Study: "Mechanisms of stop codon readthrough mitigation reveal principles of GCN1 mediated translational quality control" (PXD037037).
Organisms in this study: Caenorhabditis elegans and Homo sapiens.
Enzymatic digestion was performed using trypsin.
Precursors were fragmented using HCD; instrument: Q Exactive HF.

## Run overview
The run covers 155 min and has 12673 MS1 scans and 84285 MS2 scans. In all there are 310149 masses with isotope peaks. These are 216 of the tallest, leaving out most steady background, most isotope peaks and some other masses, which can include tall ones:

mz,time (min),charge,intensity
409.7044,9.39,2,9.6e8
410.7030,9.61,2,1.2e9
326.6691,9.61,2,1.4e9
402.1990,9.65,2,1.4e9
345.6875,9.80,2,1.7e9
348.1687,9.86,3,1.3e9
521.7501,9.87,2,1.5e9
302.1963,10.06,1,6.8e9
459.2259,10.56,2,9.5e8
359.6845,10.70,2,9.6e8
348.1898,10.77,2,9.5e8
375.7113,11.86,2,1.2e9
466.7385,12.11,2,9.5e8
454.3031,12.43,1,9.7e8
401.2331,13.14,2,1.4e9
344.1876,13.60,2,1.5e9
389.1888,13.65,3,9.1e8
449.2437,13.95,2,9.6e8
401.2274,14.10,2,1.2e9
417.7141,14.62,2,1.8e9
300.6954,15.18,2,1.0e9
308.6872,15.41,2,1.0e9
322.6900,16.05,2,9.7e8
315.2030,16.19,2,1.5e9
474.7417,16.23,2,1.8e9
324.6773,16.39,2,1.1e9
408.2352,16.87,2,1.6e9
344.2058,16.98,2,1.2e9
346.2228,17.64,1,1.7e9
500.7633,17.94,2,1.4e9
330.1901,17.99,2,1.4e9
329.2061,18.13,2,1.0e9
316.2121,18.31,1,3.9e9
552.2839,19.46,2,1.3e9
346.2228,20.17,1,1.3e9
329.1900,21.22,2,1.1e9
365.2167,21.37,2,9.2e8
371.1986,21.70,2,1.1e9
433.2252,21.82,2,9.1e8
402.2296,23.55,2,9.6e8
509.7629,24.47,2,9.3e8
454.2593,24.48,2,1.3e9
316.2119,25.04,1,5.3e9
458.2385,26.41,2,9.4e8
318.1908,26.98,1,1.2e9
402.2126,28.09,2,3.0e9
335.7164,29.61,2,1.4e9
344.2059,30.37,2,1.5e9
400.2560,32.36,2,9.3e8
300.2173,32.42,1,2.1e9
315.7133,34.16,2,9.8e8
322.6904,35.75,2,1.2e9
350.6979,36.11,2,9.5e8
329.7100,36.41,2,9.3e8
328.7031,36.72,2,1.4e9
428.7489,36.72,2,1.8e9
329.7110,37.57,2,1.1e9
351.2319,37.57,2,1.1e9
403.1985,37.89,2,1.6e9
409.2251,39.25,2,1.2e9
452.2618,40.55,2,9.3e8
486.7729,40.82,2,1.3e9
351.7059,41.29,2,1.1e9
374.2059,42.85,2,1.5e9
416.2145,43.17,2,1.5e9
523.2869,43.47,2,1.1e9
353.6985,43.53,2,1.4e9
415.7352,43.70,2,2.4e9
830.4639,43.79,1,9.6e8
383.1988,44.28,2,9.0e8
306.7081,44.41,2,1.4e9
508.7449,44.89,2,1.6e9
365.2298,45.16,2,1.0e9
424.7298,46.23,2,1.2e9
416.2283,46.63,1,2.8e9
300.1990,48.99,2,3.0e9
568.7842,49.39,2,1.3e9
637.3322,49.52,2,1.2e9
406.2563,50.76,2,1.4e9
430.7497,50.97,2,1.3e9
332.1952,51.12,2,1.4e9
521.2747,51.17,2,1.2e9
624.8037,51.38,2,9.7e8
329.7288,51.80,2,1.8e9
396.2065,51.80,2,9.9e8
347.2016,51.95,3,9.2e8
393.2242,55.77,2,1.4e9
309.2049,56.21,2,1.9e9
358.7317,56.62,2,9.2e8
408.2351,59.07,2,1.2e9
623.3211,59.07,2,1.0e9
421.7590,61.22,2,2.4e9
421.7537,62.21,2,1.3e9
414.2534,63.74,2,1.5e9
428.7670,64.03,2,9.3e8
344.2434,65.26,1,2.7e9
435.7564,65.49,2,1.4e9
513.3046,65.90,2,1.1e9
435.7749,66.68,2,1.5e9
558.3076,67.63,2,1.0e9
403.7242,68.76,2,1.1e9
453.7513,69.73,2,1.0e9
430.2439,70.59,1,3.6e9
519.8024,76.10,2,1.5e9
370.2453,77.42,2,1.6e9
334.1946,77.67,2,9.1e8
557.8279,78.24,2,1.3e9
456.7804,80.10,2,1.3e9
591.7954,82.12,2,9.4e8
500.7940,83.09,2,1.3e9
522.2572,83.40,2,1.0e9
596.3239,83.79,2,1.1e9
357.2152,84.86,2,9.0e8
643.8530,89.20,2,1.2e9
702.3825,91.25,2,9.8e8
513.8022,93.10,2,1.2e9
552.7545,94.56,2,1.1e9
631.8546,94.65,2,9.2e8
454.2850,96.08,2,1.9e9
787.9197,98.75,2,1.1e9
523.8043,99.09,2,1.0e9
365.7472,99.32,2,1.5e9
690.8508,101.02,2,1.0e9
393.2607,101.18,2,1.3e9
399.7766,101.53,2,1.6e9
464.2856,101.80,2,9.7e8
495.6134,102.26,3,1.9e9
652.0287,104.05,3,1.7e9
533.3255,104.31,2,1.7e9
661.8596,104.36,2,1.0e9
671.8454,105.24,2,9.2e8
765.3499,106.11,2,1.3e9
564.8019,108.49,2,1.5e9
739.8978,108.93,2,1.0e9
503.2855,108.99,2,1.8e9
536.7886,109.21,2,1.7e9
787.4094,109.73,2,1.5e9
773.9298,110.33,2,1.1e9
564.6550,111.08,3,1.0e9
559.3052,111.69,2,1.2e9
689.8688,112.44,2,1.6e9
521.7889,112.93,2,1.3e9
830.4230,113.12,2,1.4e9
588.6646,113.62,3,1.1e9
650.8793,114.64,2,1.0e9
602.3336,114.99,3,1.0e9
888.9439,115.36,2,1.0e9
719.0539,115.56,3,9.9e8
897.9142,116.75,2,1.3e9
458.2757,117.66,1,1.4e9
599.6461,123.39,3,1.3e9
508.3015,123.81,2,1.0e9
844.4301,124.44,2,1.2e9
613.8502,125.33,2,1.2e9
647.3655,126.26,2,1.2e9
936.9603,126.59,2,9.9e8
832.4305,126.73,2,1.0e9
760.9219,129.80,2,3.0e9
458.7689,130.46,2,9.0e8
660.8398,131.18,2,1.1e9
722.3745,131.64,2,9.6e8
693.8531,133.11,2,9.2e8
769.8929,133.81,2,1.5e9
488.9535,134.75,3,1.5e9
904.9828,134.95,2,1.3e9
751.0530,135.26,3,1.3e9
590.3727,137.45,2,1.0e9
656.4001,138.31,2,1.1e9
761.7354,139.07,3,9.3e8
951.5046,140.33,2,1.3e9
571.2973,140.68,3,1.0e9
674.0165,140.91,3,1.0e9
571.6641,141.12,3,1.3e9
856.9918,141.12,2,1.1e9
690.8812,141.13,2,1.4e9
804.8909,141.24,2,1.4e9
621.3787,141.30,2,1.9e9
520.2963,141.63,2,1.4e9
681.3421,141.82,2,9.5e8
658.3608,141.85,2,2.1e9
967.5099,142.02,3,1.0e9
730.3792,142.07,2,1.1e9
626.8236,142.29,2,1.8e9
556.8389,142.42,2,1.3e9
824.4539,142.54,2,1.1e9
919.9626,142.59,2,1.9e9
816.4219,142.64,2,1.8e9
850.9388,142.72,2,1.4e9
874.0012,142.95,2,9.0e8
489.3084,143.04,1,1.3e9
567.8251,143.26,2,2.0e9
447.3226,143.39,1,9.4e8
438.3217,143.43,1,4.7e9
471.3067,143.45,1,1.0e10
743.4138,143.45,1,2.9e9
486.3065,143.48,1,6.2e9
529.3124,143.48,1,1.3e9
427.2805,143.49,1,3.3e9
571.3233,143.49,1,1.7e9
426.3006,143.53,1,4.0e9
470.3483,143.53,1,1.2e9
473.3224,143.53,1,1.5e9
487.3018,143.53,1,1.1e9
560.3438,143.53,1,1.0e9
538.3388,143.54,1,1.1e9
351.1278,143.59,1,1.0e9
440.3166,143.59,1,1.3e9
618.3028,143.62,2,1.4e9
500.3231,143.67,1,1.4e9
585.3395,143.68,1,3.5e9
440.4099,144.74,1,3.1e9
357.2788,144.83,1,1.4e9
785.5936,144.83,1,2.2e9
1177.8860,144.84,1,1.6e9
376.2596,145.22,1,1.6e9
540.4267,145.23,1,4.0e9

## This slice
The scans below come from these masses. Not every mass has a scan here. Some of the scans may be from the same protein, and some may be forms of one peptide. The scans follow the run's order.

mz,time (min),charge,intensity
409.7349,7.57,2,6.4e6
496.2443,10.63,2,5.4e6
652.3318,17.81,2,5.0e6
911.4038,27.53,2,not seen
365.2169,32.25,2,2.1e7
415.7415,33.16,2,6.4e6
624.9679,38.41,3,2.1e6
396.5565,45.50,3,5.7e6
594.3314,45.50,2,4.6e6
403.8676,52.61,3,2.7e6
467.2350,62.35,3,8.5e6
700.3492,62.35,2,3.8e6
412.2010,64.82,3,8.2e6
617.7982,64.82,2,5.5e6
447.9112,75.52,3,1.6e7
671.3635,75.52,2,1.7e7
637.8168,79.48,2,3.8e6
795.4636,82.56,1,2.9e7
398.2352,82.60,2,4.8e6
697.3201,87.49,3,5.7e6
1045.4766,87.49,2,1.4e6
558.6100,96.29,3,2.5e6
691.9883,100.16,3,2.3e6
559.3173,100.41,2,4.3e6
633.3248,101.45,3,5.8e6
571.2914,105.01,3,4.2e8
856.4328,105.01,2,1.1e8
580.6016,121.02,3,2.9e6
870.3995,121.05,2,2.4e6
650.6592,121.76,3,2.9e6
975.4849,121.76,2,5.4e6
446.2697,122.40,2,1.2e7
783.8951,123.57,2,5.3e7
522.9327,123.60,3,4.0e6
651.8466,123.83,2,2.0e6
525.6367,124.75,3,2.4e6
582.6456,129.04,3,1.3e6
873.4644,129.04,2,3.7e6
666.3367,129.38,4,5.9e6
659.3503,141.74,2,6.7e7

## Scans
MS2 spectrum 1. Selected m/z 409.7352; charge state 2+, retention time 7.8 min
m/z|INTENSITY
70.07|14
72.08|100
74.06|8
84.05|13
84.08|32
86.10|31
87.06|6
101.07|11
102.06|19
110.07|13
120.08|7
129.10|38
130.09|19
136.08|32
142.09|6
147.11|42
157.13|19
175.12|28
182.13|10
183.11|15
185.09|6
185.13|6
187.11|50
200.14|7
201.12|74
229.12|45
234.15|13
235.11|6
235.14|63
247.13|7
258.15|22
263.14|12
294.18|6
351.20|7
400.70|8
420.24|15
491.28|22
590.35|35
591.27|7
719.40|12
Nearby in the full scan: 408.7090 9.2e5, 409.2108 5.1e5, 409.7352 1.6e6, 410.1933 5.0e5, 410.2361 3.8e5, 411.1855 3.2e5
Best match: VEASATLK, low; alternatively DIVKTDK, very low
More than one sequence is compatible with the scan.
Fragment ions (best match): {"147.11": "y1", "590.35": "y6", "719.40": "y7", "229.12": "b2", "129.10": "y1-H2O", "130.09": "y1-NH3", "351.20": "y7-H2O 2+", "201.12": "a2", "72.08": "V immonium", "74.06": "T immonium", "84.05": "E-H2O immonium", "84.08": "K-NH3 immonium", "86.10": "L/I immonium", "102.06": "E immonium"}

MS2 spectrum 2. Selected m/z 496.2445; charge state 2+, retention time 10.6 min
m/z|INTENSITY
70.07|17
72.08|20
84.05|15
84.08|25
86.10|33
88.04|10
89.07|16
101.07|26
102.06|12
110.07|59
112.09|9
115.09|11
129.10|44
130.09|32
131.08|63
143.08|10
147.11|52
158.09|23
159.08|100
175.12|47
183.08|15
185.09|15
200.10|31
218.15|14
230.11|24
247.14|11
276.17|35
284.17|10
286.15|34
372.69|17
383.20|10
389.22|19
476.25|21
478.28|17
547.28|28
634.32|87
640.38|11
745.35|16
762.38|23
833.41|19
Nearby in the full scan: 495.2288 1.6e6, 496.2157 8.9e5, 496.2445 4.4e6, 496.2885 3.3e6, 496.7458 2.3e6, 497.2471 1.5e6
Best match: SAAQSAAETR, high
Protein: fumarate reductase (NADH) (CELE_F48E8.3, Q09567)
Fragment ions: {"175.12": "y1", "276.17": "y2", "476.25": "y4", "547.28": "y5", "634.32": "y6", "762.38": "y7", "833.41": "y8", "159.08": "b2", "230.11": "b3", "158.09": "y1-NH3", "745.35": "y7-NH3", "372.69": "y7-H2O 2+", "131.08": "a2", "115.09": "internal AA-CO", "143.08": "internal AA", "200.10": "internal AQ", "84.05": "E-H2O immonium", "101.07": "Q immonium", "102.06": "E immonium", "112.09": "R-NH3 immonium"}

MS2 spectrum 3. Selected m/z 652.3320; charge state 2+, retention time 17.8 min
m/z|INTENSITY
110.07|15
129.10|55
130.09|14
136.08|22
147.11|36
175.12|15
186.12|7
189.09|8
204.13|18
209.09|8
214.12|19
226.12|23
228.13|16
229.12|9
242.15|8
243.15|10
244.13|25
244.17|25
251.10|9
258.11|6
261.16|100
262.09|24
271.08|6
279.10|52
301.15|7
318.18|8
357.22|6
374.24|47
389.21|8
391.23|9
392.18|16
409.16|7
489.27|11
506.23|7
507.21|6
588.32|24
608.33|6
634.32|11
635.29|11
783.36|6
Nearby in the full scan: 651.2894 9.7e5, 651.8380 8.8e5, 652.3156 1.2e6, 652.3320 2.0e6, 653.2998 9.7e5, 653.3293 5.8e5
Best match: STSTHSSIIANGK via the M+1 peak, medium; alternatively STSTHSSIIAN(deam)GK, very low
Either deamidation, or the instrument picked a heavier isotope.
Protein: ANK_REP_REGION domain-containing protein (CELE_T07C4.3, A0A8S4SL88)
Fragment ions (best match): {"147.11": "y1", "204.13": "y2", "318.18": "y3", "389.21": "y4", "608.33": "y12 2+", "189.09": "b2", "129.10": "y1-H2O", "130.09": "y1-NH3", "186.12": "y2-H2O", "301.15": "y3-NH3", "258.11": "b3-H2O", "783.36": "b8-H2O", "392.18": "b8-H2O 2+", "110.07": "H immonium"}

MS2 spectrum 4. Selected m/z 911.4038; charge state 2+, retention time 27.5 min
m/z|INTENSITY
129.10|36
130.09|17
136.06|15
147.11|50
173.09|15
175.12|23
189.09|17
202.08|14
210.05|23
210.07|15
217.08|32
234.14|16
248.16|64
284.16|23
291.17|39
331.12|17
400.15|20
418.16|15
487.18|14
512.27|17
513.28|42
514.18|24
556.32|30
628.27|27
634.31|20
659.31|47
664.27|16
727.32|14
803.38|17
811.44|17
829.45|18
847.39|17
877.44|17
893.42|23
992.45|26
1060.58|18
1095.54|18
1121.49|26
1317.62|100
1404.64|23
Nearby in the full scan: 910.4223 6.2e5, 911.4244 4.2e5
Best match: SENSSPVEDKDEVDGSK, high
Protein: ANK_REP_REGION domain-containing protein (CELE_T07C4.3, A0A8S4SL88)
Fragment ions: {"147.11": "y1", "234.14": "y2", "291.17": "y3", "634.31": "y6", "877.44": "y8", "992.45": "y9", "1121.49": "y10", "1317.62": "y12", "659.31": "y12 2+", "1404.64": "y13", "803.38": "y15 2+", "217.08": "b2", "331.12": "b3", "418.16": "b4", "129.10": "y1-H2O", "130.09": "y1-NH3", "400.15": "b4-H2O", "487.18": "b5-H2O", "189.09": "a2", "202.08": "internal NS", "284.16": "internal SPV"}

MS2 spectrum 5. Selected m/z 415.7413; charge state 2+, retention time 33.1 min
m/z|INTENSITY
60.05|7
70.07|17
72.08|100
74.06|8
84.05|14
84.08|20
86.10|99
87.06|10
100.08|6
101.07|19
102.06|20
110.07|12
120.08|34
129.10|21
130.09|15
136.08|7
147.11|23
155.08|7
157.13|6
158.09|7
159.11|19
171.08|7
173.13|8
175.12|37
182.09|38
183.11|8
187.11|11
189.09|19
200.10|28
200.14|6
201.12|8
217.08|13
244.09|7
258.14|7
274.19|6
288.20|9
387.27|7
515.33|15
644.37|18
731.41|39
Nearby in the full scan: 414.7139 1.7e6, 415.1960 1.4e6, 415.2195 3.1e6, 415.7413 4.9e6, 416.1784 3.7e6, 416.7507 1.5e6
Best match: VSEQLVR, high
Protein: Fibronectin type-III domain-containing protein (let-805, Q9UB28)
Fragment ions: {"175.12": "y1", "274.19": "y2", "387.27": "y3", "515.33": "y4", "644.37": "y5", "731.41": "y6", "187.11": "b2", "158.09": "y1-NH3", "159.11": "a2", "189.09": "internal SE-CO", "217.08": "internal SE", "60.05": "S immonium", "72.08": "V immonium", "84.05": "E-H2O immonium", "86.10": "L/I immonium", "101.07": "Q immonium", "102.06": "E immonium"}

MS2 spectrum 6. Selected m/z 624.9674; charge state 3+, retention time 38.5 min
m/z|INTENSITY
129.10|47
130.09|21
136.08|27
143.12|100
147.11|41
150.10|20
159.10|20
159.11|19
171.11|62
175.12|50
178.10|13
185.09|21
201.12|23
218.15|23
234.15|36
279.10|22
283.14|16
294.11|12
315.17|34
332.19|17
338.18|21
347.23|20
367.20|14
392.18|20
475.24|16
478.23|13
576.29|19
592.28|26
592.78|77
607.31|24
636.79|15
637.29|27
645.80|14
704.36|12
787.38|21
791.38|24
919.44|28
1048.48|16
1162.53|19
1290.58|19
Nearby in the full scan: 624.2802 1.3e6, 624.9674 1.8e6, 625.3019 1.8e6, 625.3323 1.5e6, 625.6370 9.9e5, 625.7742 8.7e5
Best match: AVEPSVQNEQSQTHYR, high
Protein: Fibronectin type-III domain-containing protein (let-805, Q9UB28)
Fragment ions: {"175.12": "y1", "338.18": "y2", "475.24": "y3", "576.29": "y4", "704.36": "y5", "791.38": "y6", "919.44": "y7", "1048.48": "y8", "1162.53": "y9", "1290.58": "y10", "645.80": "y10 2+", "787.38": "y13 2+", "171.11": "b2", "636.79": "y10-H2O 2+", "637.29": "y10-NH3 2+", "143.12": "a2", "185.09": "internal PS", "315.17": "internal SVQ", "136.08": "Y immonium"}

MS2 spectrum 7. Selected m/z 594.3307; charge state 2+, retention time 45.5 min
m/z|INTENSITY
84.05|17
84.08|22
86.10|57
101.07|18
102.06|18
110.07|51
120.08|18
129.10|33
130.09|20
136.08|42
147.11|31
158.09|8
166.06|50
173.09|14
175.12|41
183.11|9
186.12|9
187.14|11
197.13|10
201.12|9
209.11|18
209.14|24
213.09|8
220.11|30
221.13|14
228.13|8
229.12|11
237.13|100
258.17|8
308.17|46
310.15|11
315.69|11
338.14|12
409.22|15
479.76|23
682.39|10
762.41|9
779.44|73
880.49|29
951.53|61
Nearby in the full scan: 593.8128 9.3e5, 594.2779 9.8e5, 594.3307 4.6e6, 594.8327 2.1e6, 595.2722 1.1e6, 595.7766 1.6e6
Best match: VHATPPLPAER, high
Protein: ANK_REP_REGION domain-containing protein (CELE_T07C4.3, A0A8S4SL88)
Fragment ions: {"175.12": "y1", "682.39": "y6", "779.44": "y7", "880.49": "y8", "951.53": "y9", "237.13": "b2", "308.17": "b3", "409.22": "b4", "158.09": "y1-NH3", "762.41": "y7-NH3", "209.14": "a2", "173.09": "internal AT", "209.11": "internal HA", "84.05": "E-H2O immonium", "86.10": "L/I immonium", "102.06": "E immonium", "110.07": "H immonium"}

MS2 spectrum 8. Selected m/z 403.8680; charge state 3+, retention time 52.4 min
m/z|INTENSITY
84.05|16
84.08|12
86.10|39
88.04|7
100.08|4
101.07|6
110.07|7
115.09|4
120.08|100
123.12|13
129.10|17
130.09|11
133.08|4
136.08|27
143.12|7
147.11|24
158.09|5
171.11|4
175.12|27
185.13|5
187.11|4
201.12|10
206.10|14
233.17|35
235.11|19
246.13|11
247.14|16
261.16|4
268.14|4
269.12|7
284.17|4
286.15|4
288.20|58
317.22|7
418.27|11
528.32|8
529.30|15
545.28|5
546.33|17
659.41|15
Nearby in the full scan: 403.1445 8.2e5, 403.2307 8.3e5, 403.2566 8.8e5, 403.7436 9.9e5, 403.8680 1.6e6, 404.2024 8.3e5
Best match: no peptide assigned

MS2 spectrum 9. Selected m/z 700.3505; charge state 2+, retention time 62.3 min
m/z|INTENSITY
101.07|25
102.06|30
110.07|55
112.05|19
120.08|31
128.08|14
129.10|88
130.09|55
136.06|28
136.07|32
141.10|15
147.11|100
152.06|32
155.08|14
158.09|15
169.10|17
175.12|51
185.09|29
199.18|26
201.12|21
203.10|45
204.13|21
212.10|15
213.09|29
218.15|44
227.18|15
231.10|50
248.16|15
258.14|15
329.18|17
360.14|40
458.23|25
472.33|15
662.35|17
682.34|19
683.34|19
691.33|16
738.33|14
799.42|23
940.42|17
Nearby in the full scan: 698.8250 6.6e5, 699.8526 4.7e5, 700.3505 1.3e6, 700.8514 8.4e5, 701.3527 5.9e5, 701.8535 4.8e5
Best match: TEELQHMALEAK, high
Protein: ANK_REP_REGION domain-containing protein (CELE_T07C4.3, A0A8S4SL88)
Fragment ions: {"147.11": "y1", "218.15": "y2", "662.35": "y6", "799.42": "y7", "231.10": "b2", "360.14": "b3", "738.33": "b6", "940.42": "b8", "129.10": "y1-H2O", "130.09": "y1-NH3", "201.12": "y2-NH3", "329.18": "y3-H2O", "213.09": "b2-H2O", "203.10": "a2", "101.07": "Q immonium", "102.06": "E immonium", "110.07": "H immonium"}

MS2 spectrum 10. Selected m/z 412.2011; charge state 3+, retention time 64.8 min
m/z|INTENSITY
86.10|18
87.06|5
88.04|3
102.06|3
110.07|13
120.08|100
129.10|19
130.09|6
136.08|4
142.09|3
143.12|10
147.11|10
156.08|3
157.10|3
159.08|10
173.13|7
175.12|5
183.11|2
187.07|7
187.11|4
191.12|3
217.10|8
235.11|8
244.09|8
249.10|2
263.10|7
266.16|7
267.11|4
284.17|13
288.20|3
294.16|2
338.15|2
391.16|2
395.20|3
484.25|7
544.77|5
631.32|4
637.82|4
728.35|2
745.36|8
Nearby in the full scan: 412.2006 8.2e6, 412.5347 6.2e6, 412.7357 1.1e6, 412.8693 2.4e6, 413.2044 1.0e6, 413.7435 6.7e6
Best match: FDAGVNFAEHK, high
Protein: ANK_REP_REGION domain-containing protein (CELE_T07C4.3, A0A8S4SL88)
Fragment ions: {"147.11": "y1", "284.17": "y2", "484.25": "y4", "631.32": "y5", "745.36": "y6", "263.10": "b2", "391.16": "b4", "129.10": "y1-H2O", "130.09": "y1-NH3", "266.16": "y2-H2O", "395.20": "y3-H2O", "235.11": "a2", "157.10": "internal GV", "159.08": "internal DA-CO", "187.07": "internal DA", "244.09": "internal DAG", "249.10": "internal EH-H2O", "267.11": "internal EH", "338.15": "internal AEH", "87.06": "N immonium", "88.04": "D immonium", "102.06": "E immonium", "110.07": "H immonium", "120.08": "F immonium"}

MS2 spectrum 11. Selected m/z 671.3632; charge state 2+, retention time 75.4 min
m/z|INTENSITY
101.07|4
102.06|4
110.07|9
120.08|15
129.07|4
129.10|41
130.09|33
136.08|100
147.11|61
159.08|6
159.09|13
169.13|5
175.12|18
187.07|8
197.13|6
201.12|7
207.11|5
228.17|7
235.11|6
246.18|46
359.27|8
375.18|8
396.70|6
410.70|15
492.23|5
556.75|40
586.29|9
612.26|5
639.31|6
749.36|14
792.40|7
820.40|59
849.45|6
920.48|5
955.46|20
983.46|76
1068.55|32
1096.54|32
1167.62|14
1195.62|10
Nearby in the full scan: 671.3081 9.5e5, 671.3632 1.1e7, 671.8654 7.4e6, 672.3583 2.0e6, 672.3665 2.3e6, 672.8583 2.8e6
Best match: NRDTVYAYIVK, high
Protein: Cytochrome c oxidase subunit 5A, mitochondrial (cox-5A, P55954)
Fragment ions: {"147.11": "y1", "246.18": "y2", "359.27": "y3", "586.29": "b5", "749.36": "b6", "375.18": "b6 2+", "820.40": "b7", "410.70": "b7 2+", "983.46": "b8", "492.23": "b8 2+", "1096.54": "b9", "1195.62": "b10", "129.10": "y1-H2O", "130.09": "y1-NH3", "228.17": "y2-H2O", "792.40": "a7", "955.46": "a8", "1068.55": "a9", "1167.62": "a10", "201.12": "internal TV", "207.11": "internal YA-CO", "235.11": "internal YA", "136.08": "Y immonium"}

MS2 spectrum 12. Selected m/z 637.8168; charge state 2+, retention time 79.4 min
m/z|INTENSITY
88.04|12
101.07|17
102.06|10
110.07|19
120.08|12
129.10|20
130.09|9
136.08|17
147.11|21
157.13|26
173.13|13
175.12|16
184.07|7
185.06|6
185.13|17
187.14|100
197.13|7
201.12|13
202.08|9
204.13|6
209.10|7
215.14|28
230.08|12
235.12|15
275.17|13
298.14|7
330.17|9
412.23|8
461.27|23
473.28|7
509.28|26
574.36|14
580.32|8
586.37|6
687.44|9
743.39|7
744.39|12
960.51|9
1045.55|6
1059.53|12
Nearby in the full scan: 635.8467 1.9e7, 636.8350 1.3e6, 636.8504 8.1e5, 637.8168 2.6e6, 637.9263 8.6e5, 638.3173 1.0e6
Best match: NDDNELLGGSLK, fairly high
Protein: Fibronectin type-III domain-containing protein (let-805, Q9UB28)
Fragment ions: {"147.11": "y1", "461.27": "y5", "574.36": "y6", "687.44": "y7", "1045.55": "y10", "230.08": "b2", "129.10": "y1-H2O", "130.09": "y1-NH3", "202.08": "a2", "88.04": "D immonium", "102.06": "E immonium"}

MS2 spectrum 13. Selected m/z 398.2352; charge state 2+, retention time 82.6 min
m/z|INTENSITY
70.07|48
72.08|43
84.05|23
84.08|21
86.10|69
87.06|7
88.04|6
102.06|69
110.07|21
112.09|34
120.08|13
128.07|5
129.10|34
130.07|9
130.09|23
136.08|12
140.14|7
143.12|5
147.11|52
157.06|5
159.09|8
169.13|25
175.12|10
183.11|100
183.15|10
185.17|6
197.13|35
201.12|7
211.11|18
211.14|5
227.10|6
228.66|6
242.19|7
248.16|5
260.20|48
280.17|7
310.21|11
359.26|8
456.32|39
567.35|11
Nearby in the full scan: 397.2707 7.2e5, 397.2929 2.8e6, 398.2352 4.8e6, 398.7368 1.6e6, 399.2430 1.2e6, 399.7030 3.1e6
Best match: (pyro)-QVEPVLK, high
Protein: Cytochrome c oxidase subunit 5A, mitochondrial (cox-5A, P55954)
Fragment ions: {"147.11": "y1", "260.20": "y2", "359.26": "y3", "456.32": "y4", "228.66": "y4 2+", "211.11": "b2", "129.10": "y1-H2O", "130.09": "y1-NH3", "242.19": "y2-H2O", "567.35": "y5-H2O", "84.05": "a1", "183.11": "a2", "169.13": "internal PV-CO", "197.13": "internal PV", "227.10": "internal EP", "310.21": "internal PVL", "70.07": "P immonium", "72.08": "V immonium", "84.08": "K-NH3 immonium", "86.10": "L/I immonium", "102.06": "E immonium"}

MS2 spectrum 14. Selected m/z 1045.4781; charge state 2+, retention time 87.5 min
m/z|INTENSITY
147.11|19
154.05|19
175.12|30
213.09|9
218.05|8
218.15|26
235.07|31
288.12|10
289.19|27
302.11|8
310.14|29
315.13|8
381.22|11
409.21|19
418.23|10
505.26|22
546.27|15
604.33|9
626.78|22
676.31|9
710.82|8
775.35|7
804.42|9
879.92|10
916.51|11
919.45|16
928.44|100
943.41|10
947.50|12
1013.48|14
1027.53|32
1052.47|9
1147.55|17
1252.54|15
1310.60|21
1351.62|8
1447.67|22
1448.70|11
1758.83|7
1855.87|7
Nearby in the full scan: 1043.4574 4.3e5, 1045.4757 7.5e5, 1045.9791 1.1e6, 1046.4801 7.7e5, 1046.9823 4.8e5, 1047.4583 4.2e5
Best match: SM(ox)PPDVHYLDDAEVSEAAK, high
Protein: Clustered mitochondria protein homolog (clu-1, P34466)
Fragment ions: {"147.11": "y1", "218.15": "y2", "289.19": "y3", "418.23": "y4", "505.26": "y5", "604.33": "y6", "804.42": "y8", "919.45": "y9", "1147.55": "y11", "1447.67": "y13", "1758.83": "y16", "879.92": "y16 2+", "1855.87": "y17", "928.44": "y17 2+", "235.07": "b2", "213.09": "internal PD", "288.12": "internal SEA", "310.14": "internal PPD", "409.21": "internal PPDV", "546.27": "internal PPDVH"}

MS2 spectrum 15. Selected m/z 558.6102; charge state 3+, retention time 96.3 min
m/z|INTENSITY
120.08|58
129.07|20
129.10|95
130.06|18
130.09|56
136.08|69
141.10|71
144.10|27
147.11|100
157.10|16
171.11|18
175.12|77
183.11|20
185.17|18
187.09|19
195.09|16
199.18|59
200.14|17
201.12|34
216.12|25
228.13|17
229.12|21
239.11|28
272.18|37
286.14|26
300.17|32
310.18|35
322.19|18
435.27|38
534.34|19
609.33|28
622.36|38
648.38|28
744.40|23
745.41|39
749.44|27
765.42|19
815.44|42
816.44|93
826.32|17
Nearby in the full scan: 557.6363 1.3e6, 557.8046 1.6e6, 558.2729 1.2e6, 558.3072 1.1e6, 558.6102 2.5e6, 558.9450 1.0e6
Best match: EEHAETEVTNVIFR, high
Protein: ANK_REP_REGION domain-containing protein (CELE_T07C4.3, A0A8S4SL88)
Fragment ions: {"175.12": "y1", "322.19": "y2", "435.27": "y3", "534.34": "y4", "648.38": "y5", "749.44": "y6", "826.32": "b7", "120.08": "F immonium"}

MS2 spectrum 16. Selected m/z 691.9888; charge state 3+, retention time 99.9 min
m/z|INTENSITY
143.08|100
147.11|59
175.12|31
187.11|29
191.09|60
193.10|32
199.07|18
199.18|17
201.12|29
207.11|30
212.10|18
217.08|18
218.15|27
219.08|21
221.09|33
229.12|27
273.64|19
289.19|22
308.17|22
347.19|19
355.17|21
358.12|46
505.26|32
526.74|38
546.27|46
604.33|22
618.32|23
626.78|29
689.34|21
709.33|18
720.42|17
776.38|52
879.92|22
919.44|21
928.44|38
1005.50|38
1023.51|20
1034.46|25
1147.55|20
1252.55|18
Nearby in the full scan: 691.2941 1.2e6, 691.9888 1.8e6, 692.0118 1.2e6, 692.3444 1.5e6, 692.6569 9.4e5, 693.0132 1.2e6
Relative to scan 14, this peptide measures about 16.00 Da lighter. Shared peaks include scan 14's y2, y3, y5, y6, y9, y11, y16 2+ and y17 2+. Moved by the same mass: scan 14's b2 to 219.08.
Best match: SMPPDVHYLDDAEVSEAAK, high
Protein: Clustered mitochondria protein homolog (clu-1, P34466)
Fragment ions: {"147.11": "y1", "218.15": "y2", "289.19": "y3", "505.26": "y5", "604.33": "y6", "919.44": "y9", "1034.46": "y10", "1147.55": "y11", "879.92": "y16 2+", "928.44": "y17 2+", "219.08": "b2", "201.12": "y2-NH3", "191.09": "a2", "546.27": "internal PPDVH", "709.33": "internal PPDVHY"}
Probable co-eluting peptide: GIHPTTISESFQSAAAEAEK, charge 3, m/z 692.01; its peaks: b3 308.17, y3 347.19, y7 689.34, y8 776.38, b10 1023.51

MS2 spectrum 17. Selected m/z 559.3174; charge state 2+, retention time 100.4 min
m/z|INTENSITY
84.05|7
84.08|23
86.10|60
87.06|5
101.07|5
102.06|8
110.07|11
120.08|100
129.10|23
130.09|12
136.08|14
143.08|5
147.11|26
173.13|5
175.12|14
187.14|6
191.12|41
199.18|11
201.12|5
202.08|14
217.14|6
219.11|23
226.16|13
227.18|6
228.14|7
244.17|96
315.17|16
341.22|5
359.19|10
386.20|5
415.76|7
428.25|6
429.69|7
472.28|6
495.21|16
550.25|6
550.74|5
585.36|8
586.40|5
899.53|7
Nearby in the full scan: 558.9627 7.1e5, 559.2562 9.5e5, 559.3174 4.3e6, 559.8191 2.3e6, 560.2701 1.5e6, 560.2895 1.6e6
Best match: FASNLIIDPK, high
Protein: DNA mismatch repair protein (msh-6, Q9N3T8)
Fragment ions: {"147.11": "y1", "244.17": "y2", "359.19": "y3", "472.28": "y4", "585.36": "y5", "899.53": "y8", "219.11": "b2", "129.10": "y1-H2O", "130.09": "y1-NH3", "226.16": "y2-H2O", "191.12": "a2", "199.18": "internal LI-CO", "202.08": "internal SN", "227.18": "internal LI", "228.14": "internal NL", "315.17": "internal SNL", "341.22": "internal NLI", "386.20": "internal ASNL", "428.25": "internal SNLI", "84.08": "K-NH3 immonium", "86.10": "L/I immonium", "87.06": "N immonium", "120.08": "F immonium"}

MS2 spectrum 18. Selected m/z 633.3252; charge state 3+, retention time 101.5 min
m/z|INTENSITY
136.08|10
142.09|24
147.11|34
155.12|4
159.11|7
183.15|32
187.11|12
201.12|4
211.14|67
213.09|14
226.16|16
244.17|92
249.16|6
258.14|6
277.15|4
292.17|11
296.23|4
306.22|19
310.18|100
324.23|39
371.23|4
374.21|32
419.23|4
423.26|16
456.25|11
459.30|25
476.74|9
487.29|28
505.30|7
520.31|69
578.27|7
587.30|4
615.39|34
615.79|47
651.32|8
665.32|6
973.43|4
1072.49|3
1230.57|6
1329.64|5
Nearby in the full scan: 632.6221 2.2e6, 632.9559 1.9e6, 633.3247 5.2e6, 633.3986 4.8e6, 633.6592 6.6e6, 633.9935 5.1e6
Best match: K(cm)ALSELHDYDVIPDPK, medium
Protein: Cytochrome c oxidase subunit 5A, mitochondrial (cox-5A, P55954), if the peptide is right
Fragment ions: {"147.11": "y1", "244.17": "y2", "456.25": "y4", "258.14": "b2", "371.23": "b3", "587.30": "b5", "419.23": "b7 2+", "476.74": "b8 2+", "1230.57": "b10", "615.79": "b10 2+", "1329.64": "b11", "665.32": "b11 2+", "226.16": "y2-H2O", "159.11": "a1", "136.08": "Y immonium"}

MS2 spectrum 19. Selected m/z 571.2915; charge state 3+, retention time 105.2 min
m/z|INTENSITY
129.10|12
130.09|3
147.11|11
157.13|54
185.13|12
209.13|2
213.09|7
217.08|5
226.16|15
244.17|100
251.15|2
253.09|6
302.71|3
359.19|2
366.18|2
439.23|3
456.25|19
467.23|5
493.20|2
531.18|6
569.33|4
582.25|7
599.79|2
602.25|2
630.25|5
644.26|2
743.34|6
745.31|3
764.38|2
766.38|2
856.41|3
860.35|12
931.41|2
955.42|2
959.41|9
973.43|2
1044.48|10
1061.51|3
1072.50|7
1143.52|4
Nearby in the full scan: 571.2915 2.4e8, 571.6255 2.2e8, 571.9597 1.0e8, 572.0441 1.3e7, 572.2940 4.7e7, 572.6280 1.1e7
Best match: ALSELHDYDVIPDPK, high
Protein: Cytochrome c oxidase subunit 5A, mitochondrial (cox-5A, P55954)
Fragment ions: {"147.11": "y1", "244.17": "y2", "359.19": "y3", "456.25": "y4", "569.33": "y5", "1061.51": "y9", "599.79": "y10 2+", "764.38": "y13 2+", "185.13": "b2", "766.38": "b7", "1044.48": "b9", "1143.52": "b10", "129.10": "y1-H2O", "130.09": "y1-NH3", "226.16": "y2-H2O", "157.13": "a2", "213.09": "internal PD", "217.08": "internal SE", "251.15": "internal LH", "253.09": "internal HD", "366.18": "internal LHD", "467.23": "internal SELH", "531.18": "internal HDYD"}

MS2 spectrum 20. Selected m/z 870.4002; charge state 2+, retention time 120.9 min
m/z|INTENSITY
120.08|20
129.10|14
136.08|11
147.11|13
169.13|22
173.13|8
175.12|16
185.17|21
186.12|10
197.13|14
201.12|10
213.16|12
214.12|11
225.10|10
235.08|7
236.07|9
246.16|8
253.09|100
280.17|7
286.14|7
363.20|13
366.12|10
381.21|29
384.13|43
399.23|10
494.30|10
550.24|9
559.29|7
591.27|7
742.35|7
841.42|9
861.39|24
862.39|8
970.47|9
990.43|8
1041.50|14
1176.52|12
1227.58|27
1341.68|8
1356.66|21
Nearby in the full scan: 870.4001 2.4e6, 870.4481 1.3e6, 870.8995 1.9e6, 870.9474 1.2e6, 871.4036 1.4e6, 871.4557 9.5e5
Best match: SLSFQWEPVDC(cam)SQR via the M+1 peak, fairly high
Protein: Fibronectin type-III domain-containing protein (let-805, Q9UB28)
Fragment ions: {"175.12": "y1", "550.24": "y4", "861.39": "y7", "990.43": "y8", "1176.52": "y9", "201.12": "b2", "173.13": "a2", "120.08": "F immonium"}

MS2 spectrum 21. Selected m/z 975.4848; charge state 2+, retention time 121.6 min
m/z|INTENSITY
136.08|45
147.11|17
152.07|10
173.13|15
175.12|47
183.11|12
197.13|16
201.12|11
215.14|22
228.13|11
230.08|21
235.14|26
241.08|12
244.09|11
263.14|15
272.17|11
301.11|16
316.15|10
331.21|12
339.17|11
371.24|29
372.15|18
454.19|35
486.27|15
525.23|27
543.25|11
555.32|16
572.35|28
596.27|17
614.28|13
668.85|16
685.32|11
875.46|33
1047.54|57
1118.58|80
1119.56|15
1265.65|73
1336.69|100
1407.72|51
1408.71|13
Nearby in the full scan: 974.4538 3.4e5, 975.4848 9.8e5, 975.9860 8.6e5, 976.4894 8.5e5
Best match: ELGGDAAAFAATSTDLQGVR, fairly high
Protein: Clustered mitochondria protein homolog (clu-1, P34466)
Fragment ions: {"175.12": "y1", "331.21": "y3", "572.35": "y5", "875.46": "y8", "1047.54": "y10", "1118.58": "y11", "1265.65": "y12", "1336.69": "y13", "668.85": "y13 2+", "1407.72": "y14", "543.25": "b6", "614.28": "b7", "685.32": "b8", "555.32": "y5-NH3", "339.17": "b4-H2O", "454.19": "b5-H2O", "525.23": "b6-H2O", "596.27": "b7-H2O", "215.14": "a2", "228.13": "internal LGG", "230.08": "internal GGD", "244.09": "internal GDA", "301.11": "internal GGDA"}

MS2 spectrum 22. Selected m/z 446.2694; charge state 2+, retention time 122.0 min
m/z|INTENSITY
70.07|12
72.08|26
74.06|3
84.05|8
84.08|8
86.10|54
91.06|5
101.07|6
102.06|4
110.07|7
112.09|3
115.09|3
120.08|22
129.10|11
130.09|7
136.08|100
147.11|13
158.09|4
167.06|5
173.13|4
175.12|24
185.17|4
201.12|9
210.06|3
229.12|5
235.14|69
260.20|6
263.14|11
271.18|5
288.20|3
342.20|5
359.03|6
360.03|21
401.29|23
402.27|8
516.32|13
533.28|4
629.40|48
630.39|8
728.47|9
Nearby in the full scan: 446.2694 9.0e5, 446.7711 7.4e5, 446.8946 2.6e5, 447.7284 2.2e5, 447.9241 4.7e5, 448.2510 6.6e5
Best match: YVLDLLR, high
Protein: Clustered mitochondria protein homolog (clu-1, P34466)
Fragment ions: {"175.12": "y1", "288.20": "y2", "401.29": "y3", "516.32": "y4", "629.40": "y5", "728.47": "y6", "263.14": "b2", "158.09": "y1-NH3", "271.18": "y2-NH3", "235.14": "a2", "201.12": "internal LD-CO", "229.12": "internal LD", "342.20": "internal LDL", "72.08": "V immonium", "86.10": "L/I immonium", "112.09": "R-NH3 immonium", "136.08": "Y immonium"}

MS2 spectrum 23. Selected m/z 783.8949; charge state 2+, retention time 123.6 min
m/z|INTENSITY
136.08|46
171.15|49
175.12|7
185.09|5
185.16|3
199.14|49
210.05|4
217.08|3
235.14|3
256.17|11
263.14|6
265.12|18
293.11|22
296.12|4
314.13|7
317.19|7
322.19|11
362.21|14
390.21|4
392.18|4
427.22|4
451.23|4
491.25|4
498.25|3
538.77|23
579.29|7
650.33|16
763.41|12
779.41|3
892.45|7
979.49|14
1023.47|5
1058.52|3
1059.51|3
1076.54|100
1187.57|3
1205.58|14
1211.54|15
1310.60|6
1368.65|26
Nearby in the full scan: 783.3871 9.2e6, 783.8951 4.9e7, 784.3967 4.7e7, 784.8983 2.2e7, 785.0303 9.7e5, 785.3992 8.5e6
Best match: VVYEPSELAQEFR, high
Protein: NADH dehydrogenase [ubiquinone] iron-sulfur protein 3, mitochondrial (nuo-2, Q86NC2)
Fragment ions: {"175.12": "y1", "322.19": "y2", "451.23": "y3", "579.29": "y4", "650.33": "y5", "763.41": "y6", "892.45": "y7", "979.49": "y8", "1076.54": "y9", "538.77": "y9 2+", "1205.58": "y10", "1368.65": "y11", "199.14": "b2", "362.21": "b3", "491.25": "b4", "1058.52": "y9-H2O", "1059.51": "y9-NH3", "1187.57": "y10-H2O", "171.15": "a2", "185.09": "internal PS", "217.08": "internal SE", "235.14": "internal VY-CO", "263.14": "internal VY", "265.12": "internal YE-CO", "293.11": "internal YE", "296.12": "internal EPS-H2O", "314.13": "internal EPS", "392.18": "internal VYE", "427.22": "internal PSEL", "498.25": "internal PSELA", "136.08": "Y immonium"}

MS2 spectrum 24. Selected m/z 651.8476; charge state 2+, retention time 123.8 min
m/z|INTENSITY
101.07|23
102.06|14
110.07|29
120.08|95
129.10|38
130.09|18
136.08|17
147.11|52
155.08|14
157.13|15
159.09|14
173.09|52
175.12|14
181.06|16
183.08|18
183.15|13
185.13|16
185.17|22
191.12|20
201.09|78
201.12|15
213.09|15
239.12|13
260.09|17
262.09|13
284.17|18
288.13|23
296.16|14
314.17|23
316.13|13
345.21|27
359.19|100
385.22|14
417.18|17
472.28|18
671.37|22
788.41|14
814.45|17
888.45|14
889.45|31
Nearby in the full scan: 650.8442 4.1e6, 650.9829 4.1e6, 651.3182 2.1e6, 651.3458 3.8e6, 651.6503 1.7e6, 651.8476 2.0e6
Best match: EALVTWELPDK via the M+2 peak, high
Protein: Fibronectin type-III domain-containing protein (let-805, Q9UB28)
Fragment ions: {"147.11": "y1", "359.19": "y3", "472.28": "y4", "888.45": "y7", "201.09": "b2", "314.17": "b3", "129.10": "y1-H2O", "130.09": "y1-NH3", "183.08": "b2-H2O", "296.16": "b3-H2O", "102.06": "a1", "173.09": "a2", "157.13": "internal AL-CO", "185.13": "internal AL", "213.09": "internal PD", "288.13": "internal TW", "417.18": "internal TWE", "159.09": "W immonium", "889.45": "y7 isotope"}

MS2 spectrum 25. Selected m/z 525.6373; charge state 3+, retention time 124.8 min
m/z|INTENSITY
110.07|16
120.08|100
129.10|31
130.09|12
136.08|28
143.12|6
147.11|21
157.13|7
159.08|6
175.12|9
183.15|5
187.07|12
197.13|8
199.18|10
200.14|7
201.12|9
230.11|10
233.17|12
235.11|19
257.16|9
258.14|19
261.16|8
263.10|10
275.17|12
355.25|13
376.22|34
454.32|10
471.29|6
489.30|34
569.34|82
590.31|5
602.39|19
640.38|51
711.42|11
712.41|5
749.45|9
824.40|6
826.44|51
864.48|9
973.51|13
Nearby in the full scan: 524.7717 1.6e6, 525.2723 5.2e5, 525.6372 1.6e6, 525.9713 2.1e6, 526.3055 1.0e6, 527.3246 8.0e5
Best match: RVVVDAADFLLTQK, high
Protein: Clustered mitochondria protein homolog (clu-1, P34466)
Fragment ions: {"147.11": "y1", "275.17": "y2", "376.22": "y3", "489.30": "y4", "602.39": "y5", "749.45": "y6", "864.48": "y7", "355.25": "b3", "454.32": "b4", "569.34": "b5", "640.38": "b6", "711.42": "b7", "826.44": "b8", "973.51": "b9", "129.10": "y1-H2O", "130.09": "y1-NH3", "257.16": "y2-H2O", "258.14": "y2-NH3", "471.29": "y4-H2O", "120.08": "b2-NH3 2+", "159.08": "internal DA-CO", "187.07": "internal DA", "230.11": "internal TQ", "233.17": "internal FL-CO", "235.11": "internal DF-CO", "261.16": "internal FL", "263.10": "internal DF"}

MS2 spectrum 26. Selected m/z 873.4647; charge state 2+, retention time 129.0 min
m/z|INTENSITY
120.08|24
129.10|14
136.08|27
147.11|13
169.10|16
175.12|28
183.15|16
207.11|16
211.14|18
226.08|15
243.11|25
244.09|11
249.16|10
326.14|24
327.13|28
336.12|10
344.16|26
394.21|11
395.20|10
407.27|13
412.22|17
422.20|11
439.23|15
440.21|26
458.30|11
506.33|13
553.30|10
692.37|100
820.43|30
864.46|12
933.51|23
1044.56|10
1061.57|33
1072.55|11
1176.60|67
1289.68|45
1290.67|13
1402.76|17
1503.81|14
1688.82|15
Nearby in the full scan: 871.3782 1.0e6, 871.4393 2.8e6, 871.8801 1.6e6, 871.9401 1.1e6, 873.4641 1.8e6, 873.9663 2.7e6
Best match: QNTLIDQLQPGSLYR, high
Protein: Fibronectin type-III domain-containing protein (let-805, Q9UB28)
Fragment ions: {"175.12": "y1", "692.37": "y6", "820.43": "y7", "933.51": "y8", "1061.57": "y9", "1176.60": "y10", "1289.68": "y11", "1402.76": "y12", "1503.81": "y13", "243.11": "b2", "344.16": "b3", "226.08": "b2-NH3", "326.14": "b3-H2O", "327.13": "b3-NH3", "439.23": "b4-H2O", "440.21": "b4-NH3", "553.30": "b5-NH3", "864.46": "parent-H2O 2+", "244.09": "internal DQ", "136.08": "Y immonium"}

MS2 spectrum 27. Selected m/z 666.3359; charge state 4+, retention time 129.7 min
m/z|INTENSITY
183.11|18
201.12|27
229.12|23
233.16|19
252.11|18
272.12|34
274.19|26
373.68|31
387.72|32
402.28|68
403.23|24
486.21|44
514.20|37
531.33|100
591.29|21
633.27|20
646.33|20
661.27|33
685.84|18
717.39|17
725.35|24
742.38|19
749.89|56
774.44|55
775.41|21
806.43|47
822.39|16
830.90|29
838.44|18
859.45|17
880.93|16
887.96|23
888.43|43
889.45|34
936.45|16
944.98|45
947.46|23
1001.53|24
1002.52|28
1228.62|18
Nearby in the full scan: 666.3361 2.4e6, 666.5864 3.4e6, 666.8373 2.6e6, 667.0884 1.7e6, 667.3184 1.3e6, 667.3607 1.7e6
Best match: FDNHFINYLNRPEIDGWEVRK, high
Protein: Cytochrome c oxidase subunit 5A, mitochondrial (cox-5A, P55954)
Fragment ions: {"402.28": "y3", "531.33": "y4", "717.39": "y5", "774.44": "y6", "387.72": "y6 2+", "889.45": "y7", "1002.52": "y8", "1228.62": "y10", "749.89": "y12 2+", "806.43": "y13 2+", "887.96": "y14 2+", "944.98": "y15 2+", "1001.53": "y16 2+", "514.20": "b4", "661.27": "b5", "830.90": "b13 2+", "822.39": "b13-NH3 2+", "936.45": "b15-NH3 2+", "486.21": "a4", "633.27": "a5", "201.12": "internal ID-CO", "229.12": "internal ID", "252.11": "internal NH"}

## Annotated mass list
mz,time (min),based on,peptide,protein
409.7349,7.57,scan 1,VEASATLK (uncertain),-
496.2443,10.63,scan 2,SAAQSAAETR,fumarate reductase (NADH) (Q09567)
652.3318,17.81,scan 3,STSTHSSIIANGK via the M+1 peak (uncertain),ANK_REP_REGION domain-containing protein (A0A8S4SL88)
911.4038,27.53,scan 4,SENSSPVEDKDEVDGSK,ANK_REP_REGION domain-containing protein (A0A8S4SL88)
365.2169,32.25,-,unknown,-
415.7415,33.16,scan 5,VSEQLVR,let-805
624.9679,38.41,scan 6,AVEPSVQNEQSQTHYR,let-805
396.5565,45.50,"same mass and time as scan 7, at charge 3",VHATPPLPAER,ANK_REP_REGION domain-containing protein (A0A8S4SL88)
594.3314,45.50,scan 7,VHATPPLPAER,ANK_REP_REGION domain-containing protein (A0A8S4SL88)
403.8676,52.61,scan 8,unknown,-
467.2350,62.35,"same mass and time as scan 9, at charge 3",TEELQHMALEAK,ANK_REP_REGION domain-containing protein (A0A8S4SL88)
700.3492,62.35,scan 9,TEELQHMALEAK,ANK_REP_REGION domain-containing protein (A0A8S4SL88)
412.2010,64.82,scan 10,FDAGVNFAEHK,ANK_REP_REGION domain-containing protein (A0A8S4SL88)
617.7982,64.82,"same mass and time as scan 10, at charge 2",FDAGVNFAEHK,ANK_REP_REGION domain-containing protein (A0A8S4SL88)
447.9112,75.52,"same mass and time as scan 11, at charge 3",NRDTVYAYIVK,cox-5A
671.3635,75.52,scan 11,NRDTVYAYIVK,cox-5A
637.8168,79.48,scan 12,NDDNELLGGSLK,let-805
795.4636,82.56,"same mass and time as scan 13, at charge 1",(pyro)-QVEPVLK,cox-5A
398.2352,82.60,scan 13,(pyro)-QVEPVLK,cox-5A
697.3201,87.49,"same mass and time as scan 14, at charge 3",SM(ox)PPDVHYLDDAEVSEAAK,clu-1
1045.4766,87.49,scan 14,SM(ox)PPDVHYLDDAEVSEAAK,clu-1
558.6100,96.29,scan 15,EEHAETEVTNVIFR,ANK_REP_REGION domain-containing protein (A0A8S4SL88)
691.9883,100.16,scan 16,SMPPDVHYLDDAEVSEAAK,clu-1
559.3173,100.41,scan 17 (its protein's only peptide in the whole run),FASNLIIDPK,msh-6 (rests on one peptide)
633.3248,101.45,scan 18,K(cm)ALSELHDYDVIPDPK (uncertain),"cox-5A, if the peptide is right"
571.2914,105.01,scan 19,ALSELHDYDVIPDPK,cox-5A
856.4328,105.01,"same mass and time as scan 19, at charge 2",ALSELHDYDVIPDPK,cox-5A
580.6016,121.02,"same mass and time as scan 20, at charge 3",SLSFQWEPVDC(cam)SQR via the M+1 peak,let-805
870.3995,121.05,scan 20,SLSFQWEPVDC(cam)SQR via the M+1 peak,let-805
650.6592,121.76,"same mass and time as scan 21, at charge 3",ELGGDAAAFAATSTDLQGVR,clu-1
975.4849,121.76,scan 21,ELGGDAAAFAATSTDLQGVR,clu-1
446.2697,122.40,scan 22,YVLDLLR,clu-1
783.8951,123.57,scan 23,VVYEPSELAQEFR,nuo-2
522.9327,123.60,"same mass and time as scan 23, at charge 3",VVYEPSELAQEFR,nuo-2
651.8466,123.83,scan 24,EALVTWELPDK via the M+2 peak,let-805
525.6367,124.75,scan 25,RVVVDAADFLLTQK,clu-1
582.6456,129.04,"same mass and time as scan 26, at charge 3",QNTLIDQLQPGSLYR,let-805
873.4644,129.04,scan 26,QNTLIDQLQPGSLYR,let-805
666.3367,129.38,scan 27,FDNHFINYLNRPEIDGWEVRK,cox-5A
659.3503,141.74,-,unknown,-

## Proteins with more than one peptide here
- Scans 3, 4, 7, 9, 10 and 15: 6 peptides of ANK_REP_REGION domain-containing protein (CELE_T07C4.3, A0A8S4SL88). These scans cover residues 216-232, 318-328, 349-359, 388-414 and 616-627 of its 651 residues.
- Scans 5, 6, 12, 20, 24 and 26: 6 peptides of Fibronectin type-III domain-containing protein (let-805, Q9UB28). These scans cover residues 722-737, 789-795, 2031-2044, 3049-3059, 3201-3215 and 3352-3363 of its 4450 residues.
- Scans 11, 13, 19 and 27: 4 peptides of Cytochrome c oxidase subunit 5A, mitochondrial (cox-5A, P55954). These scans cover residues 44-79 and 113-130 of its 174 residues. Scan 18 may belong here too.
- Scans 14, 16, 21, 22 and 25: 4 peptides of Clustered mitochondria protein homolog (clu-1, P34466). These scans cover residues 437-456, 564-589 and 719-732 of its 1247 residues.